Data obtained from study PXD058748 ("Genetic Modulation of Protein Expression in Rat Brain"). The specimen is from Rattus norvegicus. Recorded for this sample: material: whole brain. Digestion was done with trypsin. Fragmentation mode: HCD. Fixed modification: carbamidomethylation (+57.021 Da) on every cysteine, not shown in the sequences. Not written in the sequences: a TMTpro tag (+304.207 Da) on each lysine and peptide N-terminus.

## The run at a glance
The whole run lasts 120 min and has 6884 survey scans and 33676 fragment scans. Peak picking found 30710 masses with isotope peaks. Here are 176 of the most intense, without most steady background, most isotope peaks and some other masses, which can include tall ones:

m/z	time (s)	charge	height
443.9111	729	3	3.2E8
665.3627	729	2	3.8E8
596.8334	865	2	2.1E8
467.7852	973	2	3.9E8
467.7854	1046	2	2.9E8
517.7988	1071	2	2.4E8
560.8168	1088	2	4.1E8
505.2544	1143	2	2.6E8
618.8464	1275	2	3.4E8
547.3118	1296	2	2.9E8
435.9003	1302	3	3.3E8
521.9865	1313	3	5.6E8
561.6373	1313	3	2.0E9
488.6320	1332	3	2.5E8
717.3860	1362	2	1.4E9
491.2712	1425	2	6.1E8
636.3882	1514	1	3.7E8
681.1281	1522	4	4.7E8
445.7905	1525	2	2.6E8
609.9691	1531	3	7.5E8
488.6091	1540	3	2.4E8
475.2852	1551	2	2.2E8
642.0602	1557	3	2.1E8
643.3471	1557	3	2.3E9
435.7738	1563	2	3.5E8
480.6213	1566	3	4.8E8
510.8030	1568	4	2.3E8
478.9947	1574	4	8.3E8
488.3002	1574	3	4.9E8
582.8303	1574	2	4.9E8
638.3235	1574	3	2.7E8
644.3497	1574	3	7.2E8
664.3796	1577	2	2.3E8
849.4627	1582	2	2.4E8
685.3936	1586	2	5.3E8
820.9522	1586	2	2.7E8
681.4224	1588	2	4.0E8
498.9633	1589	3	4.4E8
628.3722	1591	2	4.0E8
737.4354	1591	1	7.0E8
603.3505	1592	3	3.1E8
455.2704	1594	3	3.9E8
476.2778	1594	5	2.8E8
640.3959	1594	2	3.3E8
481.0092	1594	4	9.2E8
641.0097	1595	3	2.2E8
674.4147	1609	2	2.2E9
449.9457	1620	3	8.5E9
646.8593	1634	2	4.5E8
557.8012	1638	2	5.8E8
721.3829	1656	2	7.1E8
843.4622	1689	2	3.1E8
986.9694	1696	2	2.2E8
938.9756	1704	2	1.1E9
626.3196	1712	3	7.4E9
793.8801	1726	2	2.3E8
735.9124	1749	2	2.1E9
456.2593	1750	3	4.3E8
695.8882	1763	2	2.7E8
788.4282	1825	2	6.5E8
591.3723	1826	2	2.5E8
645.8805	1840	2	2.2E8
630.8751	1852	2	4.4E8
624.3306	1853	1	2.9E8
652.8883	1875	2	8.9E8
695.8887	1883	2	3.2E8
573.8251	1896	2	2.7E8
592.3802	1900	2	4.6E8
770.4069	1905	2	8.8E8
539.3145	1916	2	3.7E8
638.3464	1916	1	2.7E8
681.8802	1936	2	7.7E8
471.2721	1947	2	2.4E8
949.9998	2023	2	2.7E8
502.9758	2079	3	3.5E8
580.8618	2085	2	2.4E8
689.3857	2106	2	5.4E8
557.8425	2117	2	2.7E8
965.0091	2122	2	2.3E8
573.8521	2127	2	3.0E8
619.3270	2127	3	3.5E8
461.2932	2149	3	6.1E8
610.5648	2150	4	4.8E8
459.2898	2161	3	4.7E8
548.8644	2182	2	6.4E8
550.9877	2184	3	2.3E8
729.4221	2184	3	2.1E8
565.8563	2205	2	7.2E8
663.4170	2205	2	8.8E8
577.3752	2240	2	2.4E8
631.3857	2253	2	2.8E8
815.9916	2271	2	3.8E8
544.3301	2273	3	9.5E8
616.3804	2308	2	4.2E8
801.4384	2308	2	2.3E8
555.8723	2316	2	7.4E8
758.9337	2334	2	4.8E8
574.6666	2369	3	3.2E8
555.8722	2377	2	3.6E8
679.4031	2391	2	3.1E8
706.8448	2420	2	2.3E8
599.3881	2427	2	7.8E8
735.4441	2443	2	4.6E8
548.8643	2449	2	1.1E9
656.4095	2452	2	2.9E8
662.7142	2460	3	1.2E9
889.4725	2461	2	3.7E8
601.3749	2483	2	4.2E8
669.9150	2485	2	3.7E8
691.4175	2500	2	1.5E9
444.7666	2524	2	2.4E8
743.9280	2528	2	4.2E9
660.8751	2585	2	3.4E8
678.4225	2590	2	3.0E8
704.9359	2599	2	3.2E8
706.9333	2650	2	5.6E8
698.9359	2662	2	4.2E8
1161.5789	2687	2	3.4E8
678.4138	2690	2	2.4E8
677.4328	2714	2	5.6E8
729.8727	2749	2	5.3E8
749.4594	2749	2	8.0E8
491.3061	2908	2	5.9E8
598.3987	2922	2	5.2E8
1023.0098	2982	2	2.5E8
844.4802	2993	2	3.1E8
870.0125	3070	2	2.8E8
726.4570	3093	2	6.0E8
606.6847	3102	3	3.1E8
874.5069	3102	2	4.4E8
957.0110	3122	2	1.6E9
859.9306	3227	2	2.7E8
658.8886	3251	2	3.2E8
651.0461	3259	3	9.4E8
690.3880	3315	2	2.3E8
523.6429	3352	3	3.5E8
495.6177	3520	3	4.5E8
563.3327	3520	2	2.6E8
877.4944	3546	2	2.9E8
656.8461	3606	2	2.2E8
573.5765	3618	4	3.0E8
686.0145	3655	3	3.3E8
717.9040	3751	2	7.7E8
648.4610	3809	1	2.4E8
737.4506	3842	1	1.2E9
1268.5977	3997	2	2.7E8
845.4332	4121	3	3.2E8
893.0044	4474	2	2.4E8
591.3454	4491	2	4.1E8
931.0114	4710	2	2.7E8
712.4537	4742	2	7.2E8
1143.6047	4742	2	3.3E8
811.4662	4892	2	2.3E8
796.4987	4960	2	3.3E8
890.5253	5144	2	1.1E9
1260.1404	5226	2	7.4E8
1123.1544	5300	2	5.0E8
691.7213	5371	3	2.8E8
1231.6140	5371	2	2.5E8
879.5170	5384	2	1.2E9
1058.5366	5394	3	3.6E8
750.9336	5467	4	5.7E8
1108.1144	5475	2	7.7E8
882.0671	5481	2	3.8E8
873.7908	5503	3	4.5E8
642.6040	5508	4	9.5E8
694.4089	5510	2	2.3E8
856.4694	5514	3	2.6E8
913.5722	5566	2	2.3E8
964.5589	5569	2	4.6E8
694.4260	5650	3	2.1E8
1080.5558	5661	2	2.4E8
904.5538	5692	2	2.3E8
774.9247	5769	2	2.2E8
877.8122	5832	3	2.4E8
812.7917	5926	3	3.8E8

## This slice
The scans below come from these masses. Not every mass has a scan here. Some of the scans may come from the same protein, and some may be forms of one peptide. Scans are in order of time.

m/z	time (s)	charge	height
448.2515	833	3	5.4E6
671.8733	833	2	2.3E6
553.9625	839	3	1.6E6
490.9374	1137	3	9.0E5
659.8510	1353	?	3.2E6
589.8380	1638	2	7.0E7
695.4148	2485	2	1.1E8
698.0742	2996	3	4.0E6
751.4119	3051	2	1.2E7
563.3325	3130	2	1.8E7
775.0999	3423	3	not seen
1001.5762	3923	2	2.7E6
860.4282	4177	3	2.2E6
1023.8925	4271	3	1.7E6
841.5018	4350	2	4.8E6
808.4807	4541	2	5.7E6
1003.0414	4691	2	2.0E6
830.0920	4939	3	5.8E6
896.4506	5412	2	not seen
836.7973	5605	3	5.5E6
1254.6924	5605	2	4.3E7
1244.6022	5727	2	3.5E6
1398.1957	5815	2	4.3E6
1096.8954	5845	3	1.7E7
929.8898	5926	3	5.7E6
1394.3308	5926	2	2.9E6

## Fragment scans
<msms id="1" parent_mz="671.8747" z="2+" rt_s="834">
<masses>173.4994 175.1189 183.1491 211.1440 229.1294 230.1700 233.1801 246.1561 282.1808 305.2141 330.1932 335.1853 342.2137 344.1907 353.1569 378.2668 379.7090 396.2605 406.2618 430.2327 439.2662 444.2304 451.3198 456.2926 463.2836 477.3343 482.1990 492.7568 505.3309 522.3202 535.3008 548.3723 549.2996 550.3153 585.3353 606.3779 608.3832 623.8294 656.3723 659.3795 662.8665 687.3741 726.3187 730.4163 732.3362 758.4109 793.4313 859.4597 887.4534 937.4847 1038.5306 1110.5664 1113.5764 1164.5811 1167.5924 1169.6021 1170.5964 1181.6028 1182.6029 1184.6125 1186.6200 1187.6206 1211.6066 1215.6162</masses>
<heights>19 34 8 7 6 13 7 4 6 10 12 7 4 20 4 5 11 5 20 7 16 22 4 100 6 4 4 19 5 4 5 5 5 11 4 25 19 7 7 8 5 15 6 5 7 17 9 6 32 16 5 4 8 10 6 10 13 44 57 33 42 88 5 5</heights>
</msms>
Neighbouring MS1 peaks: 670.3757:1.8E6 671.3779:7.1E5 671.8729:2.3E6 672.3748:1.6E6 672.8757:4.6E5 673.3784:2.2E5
Peptide matches:
1. TGSHAEPLAR (prob. 99%)
From: Family with sequence similarity 120 member A (Fam120a, D4AB03)
Ion assignments:
175.1189: y1
183.1491: internal PL-CO
211.1440: internal PL
229.1294: y2-NH3
246.1561: y2
282.1808: internal PLA
305.2141: cleaved tag
342.2137: y3-NH3
353.1569: internal GSHA
378.2668: a1
379.7090: b5++
406.2618: b1
439.2662: y4-NH3
444.2304: b6++
456.2926: y4
463.2836: b2
492.7568: b7++
522.3202: a3
549.2996: b8++
550.3153: b3
585.3353: y5
656.3723: y6
659.3795: a4
662.8665: parent-H2O++
687.3741: b4
730.4163: a5
758.4109: b5
793.4313: y7
859.4597: a6
887.4534: b6
937.4847: y9

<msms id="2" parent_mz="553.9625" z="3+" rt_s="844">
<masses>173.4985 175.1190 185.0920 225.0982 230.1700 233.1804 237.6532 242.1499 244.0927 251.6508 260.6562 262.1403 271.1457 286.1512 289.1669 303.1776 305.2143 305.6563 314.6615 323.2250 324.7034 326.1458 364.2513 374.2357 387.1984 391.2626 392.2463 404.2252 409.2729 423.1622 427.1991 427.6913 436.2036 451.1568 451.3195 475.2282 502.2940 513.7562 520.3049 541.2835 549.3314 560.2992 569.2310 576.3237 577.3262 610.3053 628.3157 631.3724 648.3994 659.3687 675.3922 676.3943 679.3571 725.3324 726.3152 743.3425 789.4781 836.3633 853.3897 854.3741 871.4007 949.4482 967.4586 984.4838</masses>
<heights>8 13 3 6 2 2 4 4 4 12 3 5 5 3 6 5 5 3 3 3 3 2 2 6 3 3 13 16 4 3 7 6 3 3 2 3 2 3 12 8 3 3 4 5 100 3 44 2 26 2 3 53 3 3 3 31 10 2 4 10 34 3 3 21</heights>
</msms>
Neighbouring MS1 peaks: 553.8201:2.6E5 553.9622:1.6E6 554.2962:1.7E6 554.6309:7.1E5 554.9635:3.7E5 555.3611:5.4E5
Peptide matches:
1. SQGVIQDSHTQR (prob. 99%)
From: Spectrin repeat containing nuclear envelope protein 1 (Syne1, A0ABK0LEP2)
Ion assignments:
175.1190: y1
225.0982: internal SH
242.1499: internal IQ
244.0927: internal QD
262.1403: y4-H2O++
271.1457: y4++
286.1512: y2-NH3
303.1776: y2
305.2143: cleaved tag
305.6563: y5-H2O++
314.6615: y5++
326.1458: internal SHT
364.2513: a1
387.1984: y3-NH3
392.2463: b1
404.2252: y3
427.1991: y7-H2O++
427.6913: y7-NH3++
436.2036: y7++
502.2940: b2-H2O
520.3049: b2
541.2835: y4
549.3314: a3
560.2992: b3-NH3
577.3262: b3
610.3053: y5-H2O
628.3157: y5
648.3994: a4
659.3687: b4-NH3
676.3943: b4
679.3571: b10++
725.3324: y6-H2O
726.3152: y6-NH3
743.3425: y6
789.4781: b5
853.3897: y7-H2O
854.3741: y7-NH3
871.4007: y7
967.4586: y8-NH3
984.4838: y8

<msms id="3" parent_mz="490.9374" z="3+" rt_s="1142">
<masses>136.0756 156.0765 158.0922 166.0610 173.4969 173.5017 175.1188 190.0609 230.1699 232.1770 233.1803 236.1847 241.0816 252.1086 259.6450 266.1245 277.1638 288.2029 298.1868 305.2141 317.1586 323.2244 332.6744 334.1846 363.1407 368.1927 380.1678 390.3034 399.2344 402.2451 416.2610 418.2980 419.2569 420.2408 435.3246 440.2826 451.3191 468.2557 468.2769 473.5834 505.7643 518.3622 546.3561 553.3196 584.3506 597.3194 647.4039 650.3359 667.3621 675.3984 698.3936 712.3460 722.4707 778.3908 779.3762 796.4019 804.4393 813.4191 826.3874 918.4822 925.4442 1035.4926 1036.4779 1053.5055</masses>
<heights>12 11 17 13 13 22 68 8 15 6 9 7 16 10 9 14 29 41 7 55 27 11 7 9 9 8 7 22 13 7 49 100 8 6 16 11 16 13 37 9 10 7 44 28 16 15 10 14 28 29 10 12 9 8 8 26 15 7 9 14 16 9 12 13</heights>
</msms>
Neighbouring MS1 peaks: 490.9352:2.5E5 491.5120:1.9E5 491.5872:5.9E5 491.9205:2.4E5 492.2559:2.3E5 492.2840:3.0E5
Peptide matches:
1. LQEENHQLR (prob. 99%)
From: RUN and FYVE domain containing 2 (Rufy2, A0A8I5ZTG8)
Ion assignments:
158.0922: y1-NH3
175.1188: y1
252.1086: internal NH
266.1245: internal HQ
277.1638: y4++
288.2029: y2
305.2141: cleaved tag
334.1846: y5++
380.1678: internal NHQ
390.3034: a1
399.2344: y3-NH3
416.2610: y3
418.2980: b1
518.3622: a2
546.3561: b2
553.3196: y4
647.4039: a3
650.3359: y5-NH3
667.3621: y5
675.3984: b3
778.3908: y6-H2O
779.3762: y6-NH3
796.4019: y6
804.4393: b4
918.4822: b5
925.4442: y7
1035.4926: y8-H2O
1036.4779: y8-NH3
1053.5055: y8

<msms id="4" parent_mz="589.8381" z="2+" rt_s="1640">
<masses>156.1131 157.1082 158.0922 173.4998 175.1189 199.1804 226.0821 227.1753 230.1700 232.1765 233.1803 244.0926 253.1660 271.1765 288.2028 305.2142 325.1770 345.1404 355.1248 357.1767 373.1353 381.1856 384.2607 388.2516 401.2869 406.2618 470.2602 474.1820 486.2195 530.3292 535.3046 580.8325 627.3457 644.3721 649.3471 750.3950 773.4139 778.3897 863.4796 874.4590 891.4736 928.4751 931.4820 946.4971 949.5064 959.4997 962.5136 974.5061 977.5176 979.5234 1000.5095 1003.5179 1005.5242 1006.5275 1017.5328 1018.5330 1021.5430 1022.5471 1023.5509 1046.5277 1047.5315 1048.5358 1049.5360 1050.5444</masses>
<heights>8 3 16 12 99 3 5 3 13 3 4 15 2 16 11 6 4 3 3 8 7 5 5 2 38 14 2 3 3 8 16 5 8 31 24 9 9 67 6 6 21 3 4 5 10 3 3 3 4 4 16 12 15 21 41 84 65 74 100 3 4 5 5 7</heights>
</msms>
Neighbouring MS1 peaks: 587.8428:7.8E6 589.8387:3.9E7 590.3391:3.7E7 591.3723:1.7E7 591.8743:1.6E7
Peptide matches:
1. TENELLR (prob. 99%)
From: Coronin (Coro2b, F1LMV9)
Ion assignments:
157.1082: y1-H2O
158.0922: y1-NH3
175.1189: y1
271.1765: y2-NH3
288.2028: y2
305.2142: cleaved tag
355.1248: internal ENE-H2O
357.1767: internal NEL
373.1353: internal ENE
384.2607: y3-NH3
401.2869: y3
406.2618: b1
470.2602: internal NELL
486.2195: internal ENEL
530.3292: y4
535.3046: b2
580.8325: parent-H2O++
627.3457: y5-NH3
644.3721: y5
649.3471: b3
750.3950: a4
773.4139: y6
778.3897: b4
863.4796: a5
891.4736: b5

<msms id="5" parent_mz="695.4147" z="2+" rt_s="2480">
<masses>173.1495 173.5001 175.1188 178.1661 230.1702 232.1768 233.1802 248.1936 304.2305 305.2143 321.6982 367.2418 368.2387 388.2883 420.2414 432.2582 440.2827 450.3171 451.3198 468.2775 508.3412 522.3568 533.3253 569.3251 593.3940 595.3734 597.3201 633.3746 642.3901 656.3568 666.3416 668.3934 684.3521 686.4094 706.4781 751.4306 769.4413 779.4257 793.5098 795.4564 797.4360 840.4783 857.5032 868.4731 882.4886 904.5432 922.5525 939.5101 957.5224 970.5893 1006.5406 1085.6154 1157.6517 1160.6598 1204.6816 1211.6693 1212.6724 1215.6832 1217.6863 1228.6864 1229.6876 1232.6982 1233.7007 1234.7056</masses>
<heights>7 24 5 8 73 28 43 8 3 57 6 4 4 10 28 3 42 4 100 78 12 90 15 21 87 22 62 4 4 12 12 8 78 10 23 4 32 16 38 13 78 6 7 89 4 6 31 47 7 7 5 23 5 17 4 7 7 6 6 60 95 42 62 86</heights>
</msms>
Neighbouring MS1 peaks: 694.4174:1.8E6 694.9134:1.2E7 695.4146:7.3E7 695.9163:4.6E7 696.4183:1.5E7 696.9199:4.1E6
Peptide matches:
1. DLYVSGK (prob. 85%)
From: EH domain binding protein 1 (Ehbp1, F1LVX2)
Ion assignments:
305.2143: cleaved tag
420.2414: b1
451.3198: y1
508.3412: y2
533.3253: b2
595.3734: y3
668.3934: a3
686.4094: parent-H2O++
795.4564: b4
840.4783: y5-NH3
857.5032: y5
882.4886: b5
939.5101: b6
970.5893: y6

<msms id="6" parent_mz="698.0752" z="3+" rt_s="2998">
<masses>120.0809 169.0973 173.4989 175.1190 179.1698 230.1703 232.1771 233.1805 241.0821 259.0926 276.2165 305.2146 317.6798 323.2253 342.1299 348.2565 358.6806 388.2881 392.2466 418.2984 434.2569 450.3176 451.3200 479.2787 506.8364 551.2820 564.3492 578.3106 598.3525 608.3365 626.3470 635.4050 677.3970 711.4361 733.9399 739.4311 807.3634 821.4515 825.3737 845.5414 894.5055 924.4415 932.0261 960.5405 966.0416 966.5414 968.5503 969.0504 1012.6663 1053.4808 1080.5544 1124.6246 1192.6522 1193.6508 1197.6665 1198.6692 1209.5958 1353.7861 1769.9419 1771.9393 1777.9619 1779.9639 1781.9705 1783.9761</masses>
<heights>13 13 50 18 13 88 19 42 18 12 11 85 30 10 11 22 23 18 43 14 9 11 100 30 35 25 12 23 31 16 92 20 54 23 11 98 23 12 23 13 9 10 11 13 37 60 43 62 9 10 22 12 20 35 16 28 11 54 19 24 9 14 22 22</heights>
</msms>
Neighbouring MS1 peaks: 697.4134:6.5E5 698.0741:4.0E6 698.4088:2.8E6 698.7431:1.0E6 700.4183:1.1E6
Peptide matches:
1. SSFLPEDEKK (prob. 99%)
From: Adenosine deaminase (Ada, Q920P6)
Ion assignments:
120.0809: Imm-F
305.2146: cleaved tag
342.1299: internal PED
392.2466: b1
451.3200: y1
479.2787: b2
506.8364: y3++
564.3492: y4++
598.3525: a3
608.3365: b3-H2O
626.3470: b3
677.3970: y6++
711.4361: a4
733.9399: y7++
739.4311: b4
821.4515: b9++
1012.6663: y3
1080.5544: b7
1209.5958: b8
1353.7861: y6

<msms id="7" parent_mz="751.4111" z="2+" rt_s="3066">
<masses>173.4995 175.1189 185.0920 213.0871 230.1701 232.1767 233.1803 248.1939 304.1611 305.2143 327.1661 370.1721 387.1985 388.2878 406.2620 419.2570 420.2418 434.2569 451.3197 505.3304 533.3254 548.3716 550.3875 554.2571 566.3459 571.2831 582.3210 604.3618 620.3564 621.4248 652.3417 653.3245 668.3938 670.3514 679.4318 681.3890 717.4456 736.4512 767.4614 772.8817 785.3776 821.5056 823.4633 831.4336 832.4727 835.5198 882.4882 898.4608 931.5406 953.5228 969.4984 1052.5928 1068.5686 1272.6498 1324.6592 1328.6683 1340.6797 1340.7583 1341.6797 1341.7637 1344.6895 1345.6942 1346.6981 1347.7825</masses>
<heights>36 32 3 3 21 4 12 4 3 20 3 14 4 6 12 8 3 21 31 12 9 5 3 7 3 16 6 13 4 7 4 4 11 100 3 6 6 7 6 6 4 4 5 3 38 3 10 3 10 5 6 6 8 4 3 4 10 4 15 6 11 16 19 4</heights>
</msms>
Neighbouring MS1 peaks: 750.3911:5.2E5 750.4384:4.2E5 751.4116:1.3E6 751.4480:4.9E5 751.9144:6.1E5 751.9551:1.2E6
Peptide matches:
1. EVALDVPSPDR (prob. 99%)
From: Complex I intermediate-associated protein 30, mitochondrial (Ndufaf1, A6HPG9)
Ion assignments:
175.1189: y1
185.0920: internal PS
213.0871: internal PD
305.2143: cleaved tag
327.1661: y6-NH3++
370.1721: y3-NH3
387.1985: y3
406.2620: a1
434.2569: b1
505.3304: a2
533.3254: b2
554.2571: y5-NH3
571.2831: y5
604.3618: b3
652.3417: y6-H2O
653.3245: y6-NH3
670.3514: y6
717.4456: b4
785.3776: y7
832.4727: b5
898.4608: y8
931.5406: b6
969.4984: y9
1068.5686: y10

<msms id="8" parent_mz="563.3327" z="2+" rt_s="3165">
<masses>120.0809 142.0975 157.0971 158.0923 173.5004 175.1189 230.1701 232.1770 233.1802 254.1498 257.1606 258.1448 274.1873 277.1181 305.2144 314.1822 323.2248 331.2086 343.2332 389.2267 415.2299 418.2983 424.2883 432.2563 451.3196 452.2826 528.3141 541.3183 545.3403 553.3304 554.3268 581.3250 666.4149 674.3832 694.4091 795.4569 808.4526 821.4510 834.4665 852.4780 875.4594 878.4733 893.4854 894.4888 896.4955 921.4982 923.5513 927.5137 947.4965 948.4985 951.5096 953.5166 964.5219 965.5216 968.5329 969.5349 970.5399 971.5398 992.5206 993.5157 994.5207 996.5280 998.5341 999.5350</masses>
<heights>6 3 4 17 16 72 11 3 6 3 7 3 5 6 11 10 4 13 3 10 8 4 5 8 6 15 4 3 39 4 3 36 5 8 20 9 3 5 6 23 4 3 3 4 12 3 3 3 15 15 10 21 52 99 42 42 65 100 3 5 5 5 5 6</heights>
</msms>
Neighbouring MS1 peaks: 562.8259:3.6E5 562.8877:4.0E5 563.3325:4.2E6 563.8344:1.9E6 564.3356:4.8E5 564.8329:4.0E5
Peptide matches:
1. FEISAVR (prob. 95%)
From: Phosphoglucomutase 2 (Pgm2, F7FLB2)
Ion assignments:
120.0809: Imm-F
158.0923: y1-NH3
175.1189: y1
257.1606: y2-NH3
258.1448: internal SAV
274.1873: y2
305.2144: cleaved tag
415.2299: y4-NH3
424.2883: a1
432.2563: y4
452.2826: b1
528.3141: y5-NH3
545.3403: y5
553.3304: a2
554.3268: parent-H2O++
581.3250: b2
666.4149: a3
674.3832: y6
694.4091: b3
834.4665: b5-H2O
852.4780: b5

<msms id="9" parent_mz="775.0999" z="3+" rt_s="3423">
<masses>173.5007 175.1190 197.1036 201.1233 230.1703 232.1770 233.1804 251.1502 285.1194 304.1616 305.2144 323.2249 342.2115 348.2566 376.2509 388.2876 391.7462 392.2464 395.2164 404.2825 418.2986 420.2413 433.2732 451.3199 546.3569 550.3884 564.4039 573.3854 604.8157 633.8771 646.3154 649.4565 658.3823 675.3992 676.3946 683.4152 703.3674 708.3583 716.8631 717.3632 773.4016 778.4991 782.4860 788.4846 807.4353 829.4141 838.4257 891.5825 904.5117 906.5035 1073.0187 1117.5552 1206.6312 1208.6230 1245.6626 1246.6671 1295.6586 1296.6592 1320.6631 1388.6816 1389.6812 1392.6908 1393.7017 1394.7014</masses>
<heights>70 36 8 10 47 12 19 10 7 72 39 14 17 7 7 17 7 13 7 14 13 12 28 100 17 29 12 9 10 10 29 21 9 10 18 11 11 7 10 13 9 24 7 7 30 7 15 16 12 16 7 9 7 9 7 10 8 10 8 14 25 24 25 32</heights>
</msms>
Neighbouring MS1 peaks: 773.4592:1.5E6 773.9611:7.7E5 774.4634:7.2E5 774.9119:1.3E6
Peptide matches:
1. VNGTMVTNSSHLEVVK (prob. 99%)
From: Rho guanine nucleotide exchange factor 11 (Arhgef11, Q9ES67)
Ion assignments:
305.2144: cleaved tag
404.2825: b1
451.3199: y1
550.3884: y2
649.4565: y3
658.3823: b4-H2O
676.3946: b4
716.8631: b11++
717.3632: b11++ iso1
773.4016: b12++
778.4991: y4
807.4353: b5
829.4141: b13-NH3++
891.5825: y5
906.5035: b6
1208.6230: b9
1295.6586: b10
1296.6592: b10 iso1
Another precursor seems to contribute: QLELDLNDER, charge 2, m/z 774.91; its peaks: y1 175.1190, y2 304.1616, b2 546.3569, y5 646.3154, b3 675.3992, b4 788.4846, b8 1245.6626

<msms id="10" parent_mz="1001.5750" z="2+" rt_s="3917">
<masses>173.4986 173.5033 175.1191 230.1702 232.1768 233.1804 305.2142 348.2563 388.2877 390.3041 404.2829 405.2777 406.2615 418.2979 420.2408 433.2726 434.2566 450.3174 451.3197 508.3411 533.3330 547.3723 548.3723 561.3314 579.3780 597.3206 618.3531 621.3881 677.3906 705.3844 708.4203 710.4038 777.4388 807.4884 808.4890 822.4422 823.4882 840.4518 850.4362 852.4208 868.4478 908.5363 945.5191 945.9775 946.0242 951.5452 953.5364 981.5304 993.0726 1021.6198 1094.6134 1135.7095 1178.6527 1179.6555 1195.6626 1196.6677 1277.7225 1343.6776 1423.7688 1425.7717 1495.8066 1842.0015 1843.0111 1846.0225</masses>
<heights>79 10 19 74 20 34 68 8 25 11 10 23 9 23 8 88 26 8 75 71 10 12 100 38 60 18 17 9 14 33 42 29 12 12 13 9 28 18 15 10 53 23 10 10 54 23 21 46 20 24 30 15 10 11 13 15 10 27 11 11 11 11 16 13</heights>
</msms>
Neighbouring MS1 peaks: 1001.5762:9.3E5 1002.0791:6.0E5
Peptide matches:
1. QQGSYILTVEAGK (prob. 99%)
From: Spectrin repeat containing nuclear envelope protein 1 (Syne1, A0ABK0LEP2)
Ion assignments:
305.2142: cleaved tag
405.2777: a1
433.2726: b1
451.3197: y1
508.3411: y2
533.3330: a2
561.3314: b2
579.3780: y3
618.3531: b3
677.3906: a4
705.3844: b4
708.4203: y4
807.4884: y5
840.4518: a5
850.4362: b5-H2O
868.4478: b5
908.5363: y6
953.5364: a6
981.5304: b6
1021.6198: y7
1094.6134: b7
1195.6626: b8
1196.6677: b8 iso1
1423.7688: b10

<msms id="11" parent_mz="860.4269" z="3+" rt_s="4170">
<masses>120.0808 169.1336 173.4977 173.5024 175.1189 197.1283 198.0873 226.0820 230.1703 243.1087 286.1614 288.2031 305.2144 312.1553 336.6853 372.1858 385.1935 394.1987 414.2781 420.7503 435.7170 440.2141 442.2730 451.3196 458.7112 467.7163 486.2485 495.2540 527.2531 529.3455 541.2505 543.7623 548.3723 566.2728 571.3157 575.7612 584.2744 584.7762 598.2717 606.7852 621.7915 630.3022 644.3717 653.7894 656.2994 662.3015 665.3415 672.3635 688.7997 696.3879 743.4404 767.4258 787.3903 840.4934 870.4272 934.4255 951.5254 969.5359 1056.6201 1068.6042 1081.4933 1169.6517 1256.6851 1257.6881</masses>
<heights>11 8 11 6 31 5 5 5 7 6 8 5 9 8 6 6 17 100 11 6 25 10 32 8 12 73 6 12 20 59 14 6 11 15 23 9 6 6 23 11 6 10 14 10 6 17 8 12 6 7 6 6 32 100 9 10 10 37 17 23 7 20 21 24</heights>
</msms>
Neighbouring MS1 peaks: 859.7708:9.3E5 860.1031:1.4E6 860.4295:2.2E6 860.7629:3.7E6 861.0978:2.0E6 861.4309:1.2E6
Peptide matches:
1. HETDM[+15.9949]FNQSTVEPVDQLLR (prob. 99%)
From: Growth arrest-specific protein 7 (Gas7, O55148)
Ion assignments:
120.0808: Imm-F
169.1336: internal PV-CO
175.1189: y1
197.1283: internal PV
243.1087: internal NQ
286.1614: b2++
288.2031: y2
305.2144: cleaved tag
312.1553: internal PVD
336.6853: b3++
385.1935: b4-H2O++
394.1987: b4++
414.2781: a1
420.7503: y7++
440.2141: internal PVDQ
442.2730: b1
458.7112: b5-H2O++
467.7163: b5++
529.3455: y4
541.2505: b6++
571.3157: b2
598.2717: b7++
644.3717: y5
653.7894: b8-NH3++
662.3015: b8++
672.3635: b3
743.4404: y6
787.3903: b4
840.4934: y7
870.4272: b5-CH4SO
934.4255: b5
951.5254: y8-H2O
969.5359: y8
1068.6042: y9
1081.4933: b6
1169.6517: y10
1256.6851: y11
1257.6881: y11 iso1

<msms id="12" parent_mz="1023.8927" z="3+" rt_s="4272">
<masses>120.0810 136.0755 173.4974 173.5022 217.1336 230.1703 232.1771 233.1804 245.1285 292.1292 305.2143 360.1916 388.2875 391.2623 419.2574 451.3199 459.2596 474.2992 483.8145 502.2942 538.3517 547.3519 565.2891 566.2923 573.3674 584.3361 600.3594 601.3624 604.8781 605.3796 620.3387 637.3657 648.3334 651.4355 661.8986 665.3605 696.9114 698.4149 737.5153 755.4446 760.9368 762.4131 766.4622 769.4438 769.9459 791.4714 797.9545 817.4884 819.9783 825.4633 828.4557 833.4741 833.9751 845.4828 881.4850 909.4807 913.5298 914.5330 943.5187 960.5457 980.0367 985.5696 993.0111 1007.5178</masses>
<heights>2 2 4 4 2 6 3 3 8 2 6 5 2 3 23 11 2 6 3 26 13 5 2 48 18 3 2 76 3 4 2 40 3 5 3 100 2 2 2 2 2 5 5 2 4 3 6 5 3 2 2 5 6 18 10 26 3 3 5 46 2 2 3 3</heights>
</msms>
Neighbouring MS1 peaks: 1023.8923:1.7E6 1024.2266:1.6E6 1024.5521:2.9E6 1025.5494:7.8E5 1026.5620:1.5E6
Peptide matches:
1. KQTIENSQGAYQEAFDISK (prob. 90%)
From: 14-3-3 protein theta (Ywhaq, P68255)
Ion assignments:
120.0810: Imm-F
136.0755: Imm-Y
305.2143: cleaved tag
451.3199: y1
483.8145: b3++
538.3517: y2
604.8781: b5++
605.3796: b5++ iso1
651.4355: y3
661.8986: b6++
737.5153: b1
760.9368: b8-NH3++
766.4622: y4
769.4438: b8++
797.9545: b9++
833.4741: b10++
833.9751: b10++ iso1
913.5298: y5
914.5330: y5 iso1

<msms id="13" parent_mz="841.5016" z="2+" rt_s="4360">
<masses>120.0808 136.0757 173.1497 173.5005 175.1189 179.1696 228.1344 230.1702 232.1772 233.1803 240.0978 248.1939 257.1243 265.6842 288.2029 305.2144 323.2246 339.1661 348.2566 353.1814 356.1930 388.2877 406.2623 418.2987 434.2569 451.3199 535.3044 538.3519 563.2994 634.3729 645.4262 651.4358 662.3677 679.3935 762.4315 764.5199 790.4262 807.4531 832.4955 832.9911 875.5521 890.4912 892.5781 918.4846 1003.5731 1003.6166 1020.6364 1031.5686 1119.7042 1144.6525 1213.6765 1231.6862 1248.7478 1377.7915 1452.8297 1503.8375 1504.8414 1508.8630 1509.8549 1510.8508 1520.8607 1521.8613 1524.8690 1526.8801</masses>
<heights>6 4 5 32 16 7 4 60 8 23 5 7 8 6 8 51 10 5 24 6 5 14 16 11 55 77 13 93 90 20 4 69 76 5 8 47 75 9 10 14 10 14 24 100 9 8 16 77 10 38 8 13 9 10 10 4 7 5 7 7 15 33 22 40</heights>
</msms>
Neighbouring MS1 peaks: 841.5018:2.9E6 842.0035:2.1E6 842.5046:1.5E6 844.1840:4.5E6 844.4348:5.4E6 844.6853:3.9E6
Peptide matches:
1. EEVQQLLSK (prob. 99%)
From: Spectrin repeat containing nuclear envelope protein 1 (Syne1, A0ABK0LEP2)
Ion assignments:
228.1344: internal VQ
257.1243: internal QQ
305.2144: cleaved tag
356.1930: internal VQQ
406.2623: a1
434.2569: b1
451.3199: y1
535.3044: a2
538.3519: y2
563.2994: b2
634.3729: a3
651.4358: y3
662.3677: b3
762.4315: a4
764.5199: y4
790.4262: b4
832.4955: parent-H2O++
832.9911: parent-NH3++
875.5521: y5-NH3
890.4912: a5
892.5781: y5
918.4846: b5
1003.5731: a6
1003.6166: y6-NH3
1020.6364: y6
1031.5686: b6
1119.7042: y7
1144.6525: b7
1213.6765: b8-H2O
1231.6862: b8
1248.7478: y8

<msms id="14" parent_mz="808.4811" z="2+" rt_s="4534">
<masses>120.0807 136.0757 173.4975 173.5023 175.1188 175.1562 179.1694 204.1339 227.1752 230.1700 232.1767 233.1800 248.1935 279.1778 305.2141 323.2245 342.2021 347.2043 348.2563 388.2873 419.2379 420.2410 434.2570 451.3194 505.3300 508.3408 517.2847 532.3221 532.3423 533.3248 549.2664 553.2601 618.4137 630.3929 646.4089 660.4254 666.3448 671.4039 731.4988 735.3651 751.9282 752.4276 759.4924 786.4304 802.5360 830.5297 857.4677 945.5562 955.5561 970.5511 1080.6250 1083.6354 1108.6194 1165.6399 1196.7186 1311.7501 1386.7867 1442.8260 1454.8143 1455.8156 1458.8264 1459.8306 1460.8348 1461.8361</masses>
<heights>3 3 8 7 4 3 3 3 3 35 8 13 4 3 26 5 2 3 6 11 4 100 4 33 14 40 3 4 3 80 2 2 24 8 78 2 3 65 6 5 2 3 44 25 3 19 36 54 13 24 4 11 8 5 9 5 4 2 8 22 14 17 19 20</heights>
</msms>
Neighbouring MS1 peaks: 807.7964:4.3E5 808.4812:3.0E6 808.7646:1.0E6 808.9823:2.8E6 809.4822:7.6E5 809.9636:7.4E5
Peptide matches:
1. DLILADYGK (prob. 99%)
From: Pre-mRNA-processing-splicing factor 8 (Prpf8, G3V6H2)
Ion assignments:
136.0757: Imm-Y
227.1752: internal LI
305.2141: cleaved tag
420.2410: b1
451.3194: y1
505.3300: a2
508.3408: y2
533.3248: b2
618.4137: a3
646.4089: b3
671.4039: y3
731.4988: a4
759.4924: b4
786.4304: y4
802.5360: a5
830.5297: b5
857.4677: y5
945.5562: b6
970.5511: y6
1080.6250: a7
1083.6354: y7
1108.6194: b7
1165.6399: b8
1196.7186: y8

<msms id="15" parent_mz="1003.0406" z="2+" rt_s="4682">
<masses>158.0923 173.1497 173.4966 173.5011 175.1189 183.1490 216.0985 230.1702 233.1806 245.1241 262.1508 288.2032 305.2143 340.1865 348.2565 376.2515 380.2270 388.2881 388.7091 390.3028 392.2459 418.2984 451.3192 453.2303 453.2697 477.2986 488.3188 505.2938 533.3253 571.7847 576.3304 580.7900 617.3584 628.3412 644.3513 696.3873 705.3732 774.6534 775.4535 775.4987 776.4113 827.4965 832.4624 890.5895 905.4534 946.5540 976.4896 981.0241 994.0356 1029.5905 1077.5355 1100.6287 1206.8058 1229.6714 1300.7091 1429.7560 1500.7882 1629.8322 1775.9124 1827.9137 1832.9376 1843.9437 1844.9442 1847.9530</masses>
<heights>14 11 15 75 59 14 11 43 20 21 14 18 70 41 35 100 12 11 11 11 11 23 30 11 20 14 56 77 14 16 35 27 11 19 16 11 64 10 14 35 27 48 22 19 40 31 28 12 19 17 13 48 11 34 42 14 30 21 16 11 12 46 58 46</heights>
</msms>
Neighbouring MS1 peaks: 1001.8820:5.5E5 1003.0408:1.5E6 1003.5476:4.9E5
Peptide matches:
1. AEAEAEATTPIELISR (prob. 99%)
From: Protein turtle homolog B (Igsf9b, D3ZB51)
Ion assignments:
158.0923: y1-NH3
175.1189: y1
245.1241: y2-NH3
262.1508: y2
305.2143: cleaved tag
340.1865: internal PIE
348.2565: a1
376.2515: b1
453.2697: internal PIEL
477.2986: a2
488.3188: y4
505.2938: b2
576.3304: b3
617.3584: y5
705.3732: b4
776.4113: b5
827.4965: y7
905.4534: b6
976.4896: b7
994.0356: parent-H2O++
1029.5905: y9
1077.5355: b8
1100.6287: y10
1229.6714: y11
1300.7091: y12
1429.7560: y13
1500.7882: y14
1629.8322: y15

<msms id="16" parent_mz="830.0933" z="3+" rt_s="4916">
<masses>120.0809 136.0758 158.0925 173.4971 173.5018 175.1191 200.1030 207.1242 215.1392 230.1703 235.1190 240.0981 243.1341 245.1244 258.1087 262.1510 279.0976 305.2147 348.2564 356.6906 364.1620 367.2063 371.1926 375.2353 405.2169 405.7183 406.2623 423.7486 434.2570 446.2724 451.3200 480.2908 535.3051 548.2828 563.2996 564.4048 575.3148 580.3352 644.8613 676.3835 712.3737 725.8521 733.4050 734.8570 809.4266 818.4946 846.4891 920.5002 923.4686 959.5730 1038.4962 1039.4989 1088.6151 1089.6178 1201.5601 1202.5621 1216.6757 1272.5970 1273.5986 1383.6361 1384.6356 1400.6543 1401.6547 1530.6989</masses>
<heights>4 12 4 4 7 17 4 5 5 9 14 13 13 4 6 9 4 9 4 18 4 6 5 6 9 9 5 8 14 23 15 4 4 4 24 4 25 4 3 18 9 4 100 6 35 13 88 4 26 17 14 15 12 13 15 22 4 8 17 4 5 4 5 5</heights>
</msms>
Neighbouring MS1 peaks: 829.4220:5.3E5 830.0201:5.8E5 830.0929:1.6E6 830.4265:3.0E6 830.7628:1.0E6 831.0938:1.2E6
Peptide matches:
1. EELGLIEQAYDNPHEALSR (prob. 99%)
From: Pre-mRNA-processing-splicing factor 8 (Prpf8, G3V6H2)
Ion assignments:
136.0758: Imm-Y
158.0925: y1-NH3
175.1191: y1
200.1030: internal QA
207.1242: internal PH-CO
215.1392: internal EL-CO
235.1190: internal PH
240.0981: internal EQ-H2O
243.1341: internal EL
245.1244: y2-NH3
258.1087: internal EQ
262.1510: y2
279.0976: internal YD
305.2147: cleaved tag
356.6906: y6++
364.1620: internal PHE
371.1926: internal IEQ
375.2353: y3
405.2169: y7++
406.2623: a1
434.2570: b1
446.2724: y4
535.3051: a2
548.2828: internal PHEAL
563.2996: b2
575.3148: y5
676.3835: b3
712.3737: y6
733.4050: b4
809.4266: y7
818.4946: a5
846.4891: b5
923.4686: y8
959.5730: b6
1038.4962: y9
1039.4989: y9 iso1
1088.6151: b7
1089.6178: b7 iso1
1201.5601: y10
1202.5621: y10 iso1
1216.6757: b8
1272.5970: y11
1383.6361: y12-NH3
1384.6356: y12-NH3 iso1
1400.6543: y12
1401.6547: y12 iso1

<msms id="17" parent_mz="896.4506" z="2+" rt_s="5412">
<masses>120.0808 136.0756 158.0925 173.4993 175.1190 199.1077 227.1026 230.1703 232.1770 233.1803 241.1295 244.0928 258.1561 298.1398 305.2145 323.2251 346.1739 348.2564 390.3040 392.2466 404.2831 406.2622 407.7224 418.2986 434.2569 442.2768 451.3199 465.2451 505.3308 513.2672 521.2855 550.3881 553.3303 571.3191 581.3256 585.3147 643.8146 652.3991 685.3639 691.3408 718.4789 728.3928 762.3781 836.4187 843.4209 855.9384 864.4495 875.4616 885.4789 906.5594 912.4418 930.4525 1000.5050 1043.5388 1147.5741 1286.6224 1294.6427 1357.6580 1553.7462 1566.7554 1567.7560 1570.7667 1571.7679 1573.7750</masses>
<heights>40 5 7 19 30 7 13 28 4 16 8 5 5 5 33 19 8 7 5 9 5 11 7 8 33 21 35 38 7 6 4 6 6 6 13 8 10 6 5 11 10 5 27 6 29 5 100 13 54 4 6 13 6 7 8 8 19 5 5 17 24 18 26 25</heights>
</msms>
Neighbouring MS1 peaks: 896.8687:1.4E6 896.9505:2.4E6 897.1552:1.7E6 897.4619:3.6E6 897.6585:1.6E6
Peptide matches:
1. EFFDSLNEAIM[+15.9949]R (prob. 99%)
From: Excitatory amino acid transporter 1 (Slc1a3, P24942)
Ion assignments:
120.0808: Imm-F
158.0925: y1-NH3
175.1190: y1
258.1561: y2-CH4SO
305.2145: cleaved tag
406.2622: a1
434.2569: b1
442.2768: y4-CH4SO
553.3303: a2
571.3191: y5-CH4SO
581.3256: b2
685.3639: y6-CH4SO
728.3928: b3
843.4209: b4
864.4495: parent-CH4SO++
885.4789: y8-CH4SO
912.4418: b5-H2O
930.4525: b5
1000.5050: y9-CH4SO
1043.5388: b6
1147.5741: y10-CH4SO
1286.6224: b8
1294.6427: y11-CH4SO
1357.6580: b9

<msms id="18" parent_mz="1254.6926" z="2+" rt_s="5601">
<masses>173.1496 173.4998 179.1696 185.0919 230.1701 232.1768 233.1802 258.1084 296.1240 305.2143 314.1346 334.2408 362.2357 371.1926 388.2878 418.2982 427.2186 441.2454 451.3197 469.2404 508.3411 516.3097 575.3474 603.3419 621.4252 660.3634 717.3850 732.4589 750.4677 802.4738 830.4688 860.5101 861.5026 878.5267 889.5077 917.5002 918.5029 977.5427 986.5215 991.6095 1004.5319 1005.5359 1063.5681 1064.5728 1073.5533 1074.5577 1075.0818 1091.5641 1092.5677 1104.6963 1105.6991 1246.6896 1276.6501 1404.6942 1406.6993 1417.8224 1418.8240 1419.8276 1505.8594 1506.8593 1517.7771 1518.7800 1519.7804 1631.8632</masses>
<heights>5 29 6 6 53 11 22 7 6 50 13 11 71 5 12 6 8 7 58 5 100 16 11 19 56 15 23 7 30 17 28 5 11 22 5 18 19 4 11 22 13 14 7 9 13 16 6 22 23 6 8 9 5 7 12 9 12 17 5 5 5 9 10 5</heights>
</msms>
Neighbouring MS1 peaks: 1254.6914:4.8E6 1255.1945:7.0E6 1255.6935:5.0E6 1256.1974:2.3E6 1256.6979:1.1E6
Peptide matches:
1. GPGSGGLSSSPSEILQELGK (prob. 99%)
From: Glutaminase kidney isoform, mitochondrial (Gls, P13264)
Ion assignments:
185.0919: internal SP
258.1084: internal QE
296.1240: internal PSE-H2O
305.2143: cleaved tag
314.1346: internal PSE
334.2408: a1
362.2357: b1
371.1926: internal LQE
427.2186: internal PSEI
451.3197: y1
469.2404: internal PGSGGL
508.3411: y2
516.3097: b3
575.3474: a4
603.3419: b4
621.4252: y3
660.3634: b5
717.3850: b6
732.4589: y4-H2O
750.4677: y4
802.4738: a7
830.4688: b7
860.5101: y5-H2O
861.5026: y5-NH3
878.5267: y5
889.5077: a8
917.5002: b8
918.5029: b8 iso1
986.5215: b9-H2O
991.6095: y6
1004.5319: b9
1005.5359: b9 iso1
1063.5681: a10
1064.5728: a10 iso1
1073.5533: b10-H2O
1074.5577: b10-H2O iso1
1091.5641: b10
1092.5677: b10 iso1
1104.6963: y7
1105.6991: y7 iso1
1404.6942: b13
1417.8224: y10
1418.8240: y10 iso1
1419.8276: y10 iso2
1517.7771: b14

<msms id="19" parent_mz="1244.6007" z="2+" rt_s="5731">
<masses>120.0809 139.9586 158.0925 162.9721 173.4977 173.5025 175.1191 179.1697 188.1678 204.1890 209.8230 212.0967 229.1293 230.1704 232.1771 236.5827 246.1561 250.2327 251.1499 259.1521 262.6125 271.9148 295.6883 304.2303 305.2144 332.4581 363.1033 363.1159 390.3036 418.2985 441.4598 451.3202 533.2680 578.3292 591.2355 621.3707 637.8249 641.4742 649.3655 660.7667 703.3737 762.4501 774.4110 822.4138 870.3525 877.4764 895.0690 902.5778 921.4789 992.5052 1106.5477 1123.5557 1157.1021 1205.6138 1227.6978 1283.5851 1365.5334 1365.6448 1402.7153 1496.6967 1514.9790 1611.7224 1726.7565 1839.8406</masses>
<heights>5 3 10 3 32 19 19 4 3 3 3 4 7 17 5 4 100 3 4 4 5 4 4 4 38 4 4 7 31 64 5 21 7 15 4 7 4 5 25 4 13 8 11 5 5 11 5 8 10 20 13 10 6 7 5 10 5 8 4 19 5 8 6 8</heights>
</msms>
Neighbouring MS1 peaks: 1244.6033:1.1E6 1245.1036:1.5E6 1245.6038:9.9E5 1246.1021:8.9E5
Peptide matches:
1. ICALDDNVCMAFAGLTADAR (prob. 99%)
From: Proteasome subunit alpha type (rCG_38543, A6KMC6)
Ion assignments:
120.0809: Imm-F
158.0925: y1-NH3
175.1191: y1
229.1293: y2-NH3
246.1561: y2
305.2144: cleaved tag
363.1159: internal CMA
390.3036: a1
418.2985: b1
533.2680: y5
578.3292: b2
621.3707: a3
649.3655: b3
703.3737: y7
762.4501: b4
774.4110: y8
877.4764: b5
921.4789: y9
992.5052: b6
1106.5477: b7
1123.5557: y11
1205.6138: b8
1283.5851: y12
1365.6448: b9
1496.6967: b10
1611.7224: y15
1726.7565: y16
1839.8406: y17

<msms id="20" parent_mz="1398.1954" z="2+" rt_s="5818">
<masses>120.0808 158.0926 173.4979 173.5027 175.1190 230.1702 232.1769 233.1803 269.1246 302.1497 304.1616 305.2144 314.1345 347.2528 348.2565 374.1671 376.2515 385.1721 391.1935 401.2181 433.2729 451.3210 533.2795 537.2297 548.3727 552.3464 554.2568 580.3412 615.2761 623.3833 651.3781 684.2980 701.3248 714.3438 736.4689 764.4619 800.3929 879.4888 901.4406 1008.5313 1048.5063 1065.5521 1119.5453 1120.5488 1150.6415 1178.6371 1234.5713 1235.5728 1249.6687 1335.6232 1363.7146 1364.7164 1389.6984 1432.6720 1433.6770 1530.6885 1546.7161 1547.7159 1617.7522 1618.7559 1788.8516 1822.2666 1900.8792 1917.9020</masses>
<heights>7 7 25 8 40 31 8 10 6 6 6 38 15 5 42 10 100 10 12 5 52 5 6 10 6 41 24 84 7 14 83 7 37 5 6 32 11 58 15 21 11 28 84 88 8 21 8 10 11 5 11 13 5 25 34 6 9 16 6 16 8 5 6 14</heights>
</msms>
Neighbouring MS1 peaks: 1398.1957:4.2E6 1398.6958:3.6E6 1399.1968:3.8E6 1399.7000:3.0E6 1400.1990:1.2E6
Peptide matches:
1. AGFALDEGLANPTDAFTVFYSER (prob. 99%)
From: Aminoacylase-1A (Acy1a, Q6AYS7) (or a close relative)
Ion assignments:
120.0808: Imm-F
158.0926: y1-NH3
175.1190: y1
304.1616: y2
305.2144: cleaved tag
314.1345: internal PTD
348.2565: a1
374.1671: y3-NH3
376.2515: b1
385.1721: internal PTDA
391.1935: y3
433.2729: b2
537.2297: y4-NH3
552.3464: a3
554.2568: y4
580.3412: b3
623.3833: a4
651.3781: b4
684.2980: y5-NH3
701.3248: y5
736.4689: a5
764.4619: b5
800.3929: y6
879.4888: b6
901.4406: y7
1008.5313: b7
1048.5063: y8
1065.5521: b8
1119.5453: y9
1120.5488: y9 iso1
1150.6415: a9
1178.6371: b9
1234.5713: y10
1235.5728: y10 iso1
1249.6687: b10
1335.6232: y11
1363.7146: b11
1364.7164: b11 iso1
1432.6720: y12
1433.6770: y12 iso1
1546.7161: y13
1547.7159: y13 iso1
1617.7522: y14

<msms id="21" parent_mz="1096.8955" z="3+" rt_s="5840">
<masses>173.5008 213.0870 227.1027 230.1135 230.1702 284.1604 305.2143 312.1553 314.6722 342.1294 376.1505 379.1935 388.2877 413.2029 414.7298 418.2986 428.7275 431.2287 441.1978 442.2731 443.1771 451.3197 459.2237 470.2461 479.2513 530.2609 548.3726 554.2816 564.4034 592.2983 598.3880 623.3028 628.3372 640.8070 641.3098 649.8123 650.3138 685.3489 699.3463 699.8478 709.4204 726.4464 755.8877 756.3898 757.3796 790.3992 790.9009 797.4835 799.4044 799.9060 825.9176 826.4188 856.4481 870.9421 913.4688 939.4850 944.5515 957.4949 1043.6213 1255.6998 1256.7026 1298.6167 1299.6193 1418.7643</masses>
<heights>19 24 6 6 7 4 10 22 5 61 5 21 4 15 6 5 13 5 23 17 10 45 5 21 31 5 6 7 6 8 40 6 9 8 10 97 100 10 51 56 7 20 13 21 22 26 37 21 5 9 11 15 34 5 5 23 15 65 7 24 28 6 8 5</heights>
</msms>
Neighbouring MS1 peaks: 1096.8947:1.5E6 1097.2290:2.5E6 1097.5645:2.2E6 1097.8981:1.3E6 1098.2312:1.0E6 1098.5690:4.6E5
Peptide matches:
1. HGEEVTPEDVLSAAMYPDVFAQFK (prob. 99%)
From: Pyruvate carboxylase, mitochondrial (Pc, P52873)
Ion assignments:
213.0870: internal PD
227.1027: internal PE
230.1135: internal SAA
305.2143: cleaved tag
312.1553: internal PDV
314.6722: b3++
342.1294: internal PED
376.1505: internal YPD
379.1935: b4++
428.7275: b5++
441.1978: internal PEDV
442.2731: b1
443.1771: internal TPED
451.3197: y1
459.2237: internal PDVF
470.2461: b6-H2O++
479.2513: b6++
530.2609: internal PDVFA
554.2816: internal PEDVL
592.2983: b8++
598.3880: y2
628.3372: b3
640.8070: b9-H2O++
641.3098: internal PEDVLS
649.8123: b9++
650.3138: b9++ iso1
699.3463: b10++
699.8478: b10++ iso1
709.4204: y3-NH3
726.4464: y3
755.8877: b11++
756.3898: b11++ iso1
757.3796: b4
790.3992: b12-H2O++
790.9009: b12-H2O++ iso1
797.4835: y4
799.4044: b12++
799.9060: b12++ iso1
825.9176: b13-H2O++
826.4188: b13-H2O++ iso1
856.4481: b5
939.4850: b6-H2O
944.5515: y5
957.4949: b6
1043.6213: y6
1255.6998: y8
1256.7026: y8 iso1
1298.6167: b9
1299.6193: b9 iso1
1418.7643: y9

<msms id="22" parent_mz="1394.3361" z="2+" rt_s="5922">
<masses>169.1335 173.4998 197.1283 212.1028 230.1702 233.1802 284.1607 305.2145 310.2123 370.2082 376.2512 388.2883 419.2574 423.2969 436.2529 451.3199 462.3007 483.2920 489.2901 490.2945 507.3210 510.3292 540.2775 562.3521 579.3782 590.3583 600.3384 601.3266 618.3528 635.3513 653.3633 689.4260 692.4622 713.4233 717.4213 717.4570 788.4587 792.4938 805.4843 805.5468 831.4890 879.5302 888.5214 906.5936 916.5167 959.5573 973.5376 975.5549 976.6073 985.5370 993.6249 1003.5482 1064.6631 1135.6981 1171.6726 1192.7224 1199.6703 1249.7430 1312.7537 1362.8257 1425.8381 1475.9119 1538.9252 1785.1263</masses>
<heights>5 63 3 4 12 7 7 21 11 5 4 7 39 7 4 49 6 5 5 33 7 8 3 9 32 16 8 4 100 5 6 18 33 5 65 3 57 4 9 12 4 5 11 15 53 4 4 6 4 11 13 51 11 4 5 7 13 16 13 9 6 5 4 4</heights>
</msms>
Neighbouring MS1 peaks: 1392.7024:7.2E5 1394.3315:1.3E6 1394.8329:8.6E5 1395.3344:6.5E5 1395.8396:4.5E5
Peptide matches:
1. NAQVAQSPVLLLGGAASTLLQK (prob. 99%)
From: 2-hydroxyacyl-CoA lyase 2 (Ilvbl, A6K931)
Ion assignments:
169.1335: internal PV-CO
197.1283: internal PV
284.1607: internal SPV
305.2145: cleaved tag
310.2123: internal PVL
370.2082: internal AQVA
419.2574: b1
423.2969: internal PVLL
451.3199: y1
462.3007: a2
490.2945: b2
562.3521: y2-NH3
579.3782: y2
590.3583: a3
600.3384: b3-H2O
601.3266: b3-NH3
618.3528: b3
689.4260: a4
692.4622: y3
717.4213: b4
788.4587: b5
805.5468: y4
888.5214: a6
906.5936: y5
916.5167: b6
975.5549: a7
976.6073: y6-NH3
985.5370: b7-H2O
993.6249: y6
1003.5482: b7
1064.6631: y7
1135.6981: y8
1171.6726: a9
1192.7224: y9
1199.6703: b9
1249.7430: y10
1312.7537: b10
1362.8257: y11
1425.8381: b11
1475.9119: y12
1538.9252: b12
1785.1263: y15

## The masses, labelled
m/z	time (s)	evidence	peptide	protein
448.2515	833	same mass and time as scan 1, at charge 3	TGSHAEPLAR	Fam120a
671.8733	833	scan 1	TGSHAEPLAR	Fam120a
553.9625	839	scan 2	SQGVIQDSHTQR	Syne1
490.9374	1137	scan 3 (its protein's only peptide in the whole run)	LQEENHQLR	Rufy2 (rests on one peptide)
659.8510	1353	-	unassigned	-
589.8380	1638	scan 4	TENELLR	Coro2b
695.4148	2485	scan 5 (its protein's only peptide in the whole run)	DLYVSGK	Ehbp1 (rests on one peptide)
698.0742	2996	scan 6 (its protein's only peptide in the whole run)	SSFLPEDEKK	Ada (rests on one peptide)
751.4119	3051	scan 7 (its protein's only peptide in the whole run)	EVALDVPSPDR	Ndufaf1 (rests on one peptide)
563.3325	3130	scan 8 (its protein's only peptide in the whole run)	FEISAVR	Pgm2 (rests on one peptide)
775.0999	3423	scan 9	VNGTMVTNSSHLEVVK	Arhgef11
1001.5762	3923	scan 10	QQGSYILTVEAGK	Syne1
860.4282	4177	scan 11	HETDM[+15.9949]FNQSTVEPVDQLLR	Gas7
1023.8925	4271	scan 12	KQTIENSQGAYQEAFDISK	Ywhaq
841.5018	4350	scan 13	EEVQQLLSK	Syne1
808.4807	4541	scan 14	DLILADYGK	Prpf8
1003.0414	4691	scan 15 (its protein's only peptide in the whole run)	AEAEAEATTPIELISR	Igsf9b (rests on one peptide)
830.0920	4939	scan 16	EELGLIEQAYDNPHEALSR	Prpf8
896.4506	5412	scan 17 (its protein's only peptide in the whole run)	EFFDSLNEAIM[+15.9949]R	Slc1a3 (rests on one peptide)
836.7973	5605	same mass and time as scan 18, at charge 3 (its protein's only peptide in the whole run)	GPGSGGLSSSPSEILQELGK	Gls (rests on one peptide)
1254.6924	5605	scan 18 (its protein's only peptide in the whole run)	GPGSGGLSSSPSEILQELGK	Gls (rests on one peptide)
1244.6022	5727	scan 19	ICALDDNVCMAFAGLTADAR	Proteasome subunit alpha type (A6KMC6)
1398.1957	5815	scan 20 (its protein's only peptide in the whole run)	AGFALDEGLANPTDAFTVFYSER	Acy1a (or a close relative) (rests on one peptide)
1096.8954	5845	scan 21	HGEEVTPEDVLSAAMYPDVFAQFK	Pc
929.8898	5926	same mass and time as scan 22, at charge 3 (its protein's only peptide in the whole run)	NAQVAQSPVLLLGGAASTLLQK	Ilvbl (rests on one peptide)
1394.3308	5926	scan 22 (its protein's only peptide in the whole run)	NAQVAQSPVLLLGGAASTLLQK	Ilvbl (rests on one peptide)

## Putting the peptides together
- Scans 2, 10 and 13: 3 peptides of Spectrin repeat containing nuclear envelope protein 1 (Syne1, A0ABK0LEP2). These scans cover residues 5070-5081, 6624-6632 and 7620-7632 of its 8820 residues.
- Scans 14 and 16: 2 peptides of Pre-mRNA-processing-splicing factor 8 (Prpf8, G3V6H2). These scans cover residues 862-880 and 1985-1993 of its 2335 residues.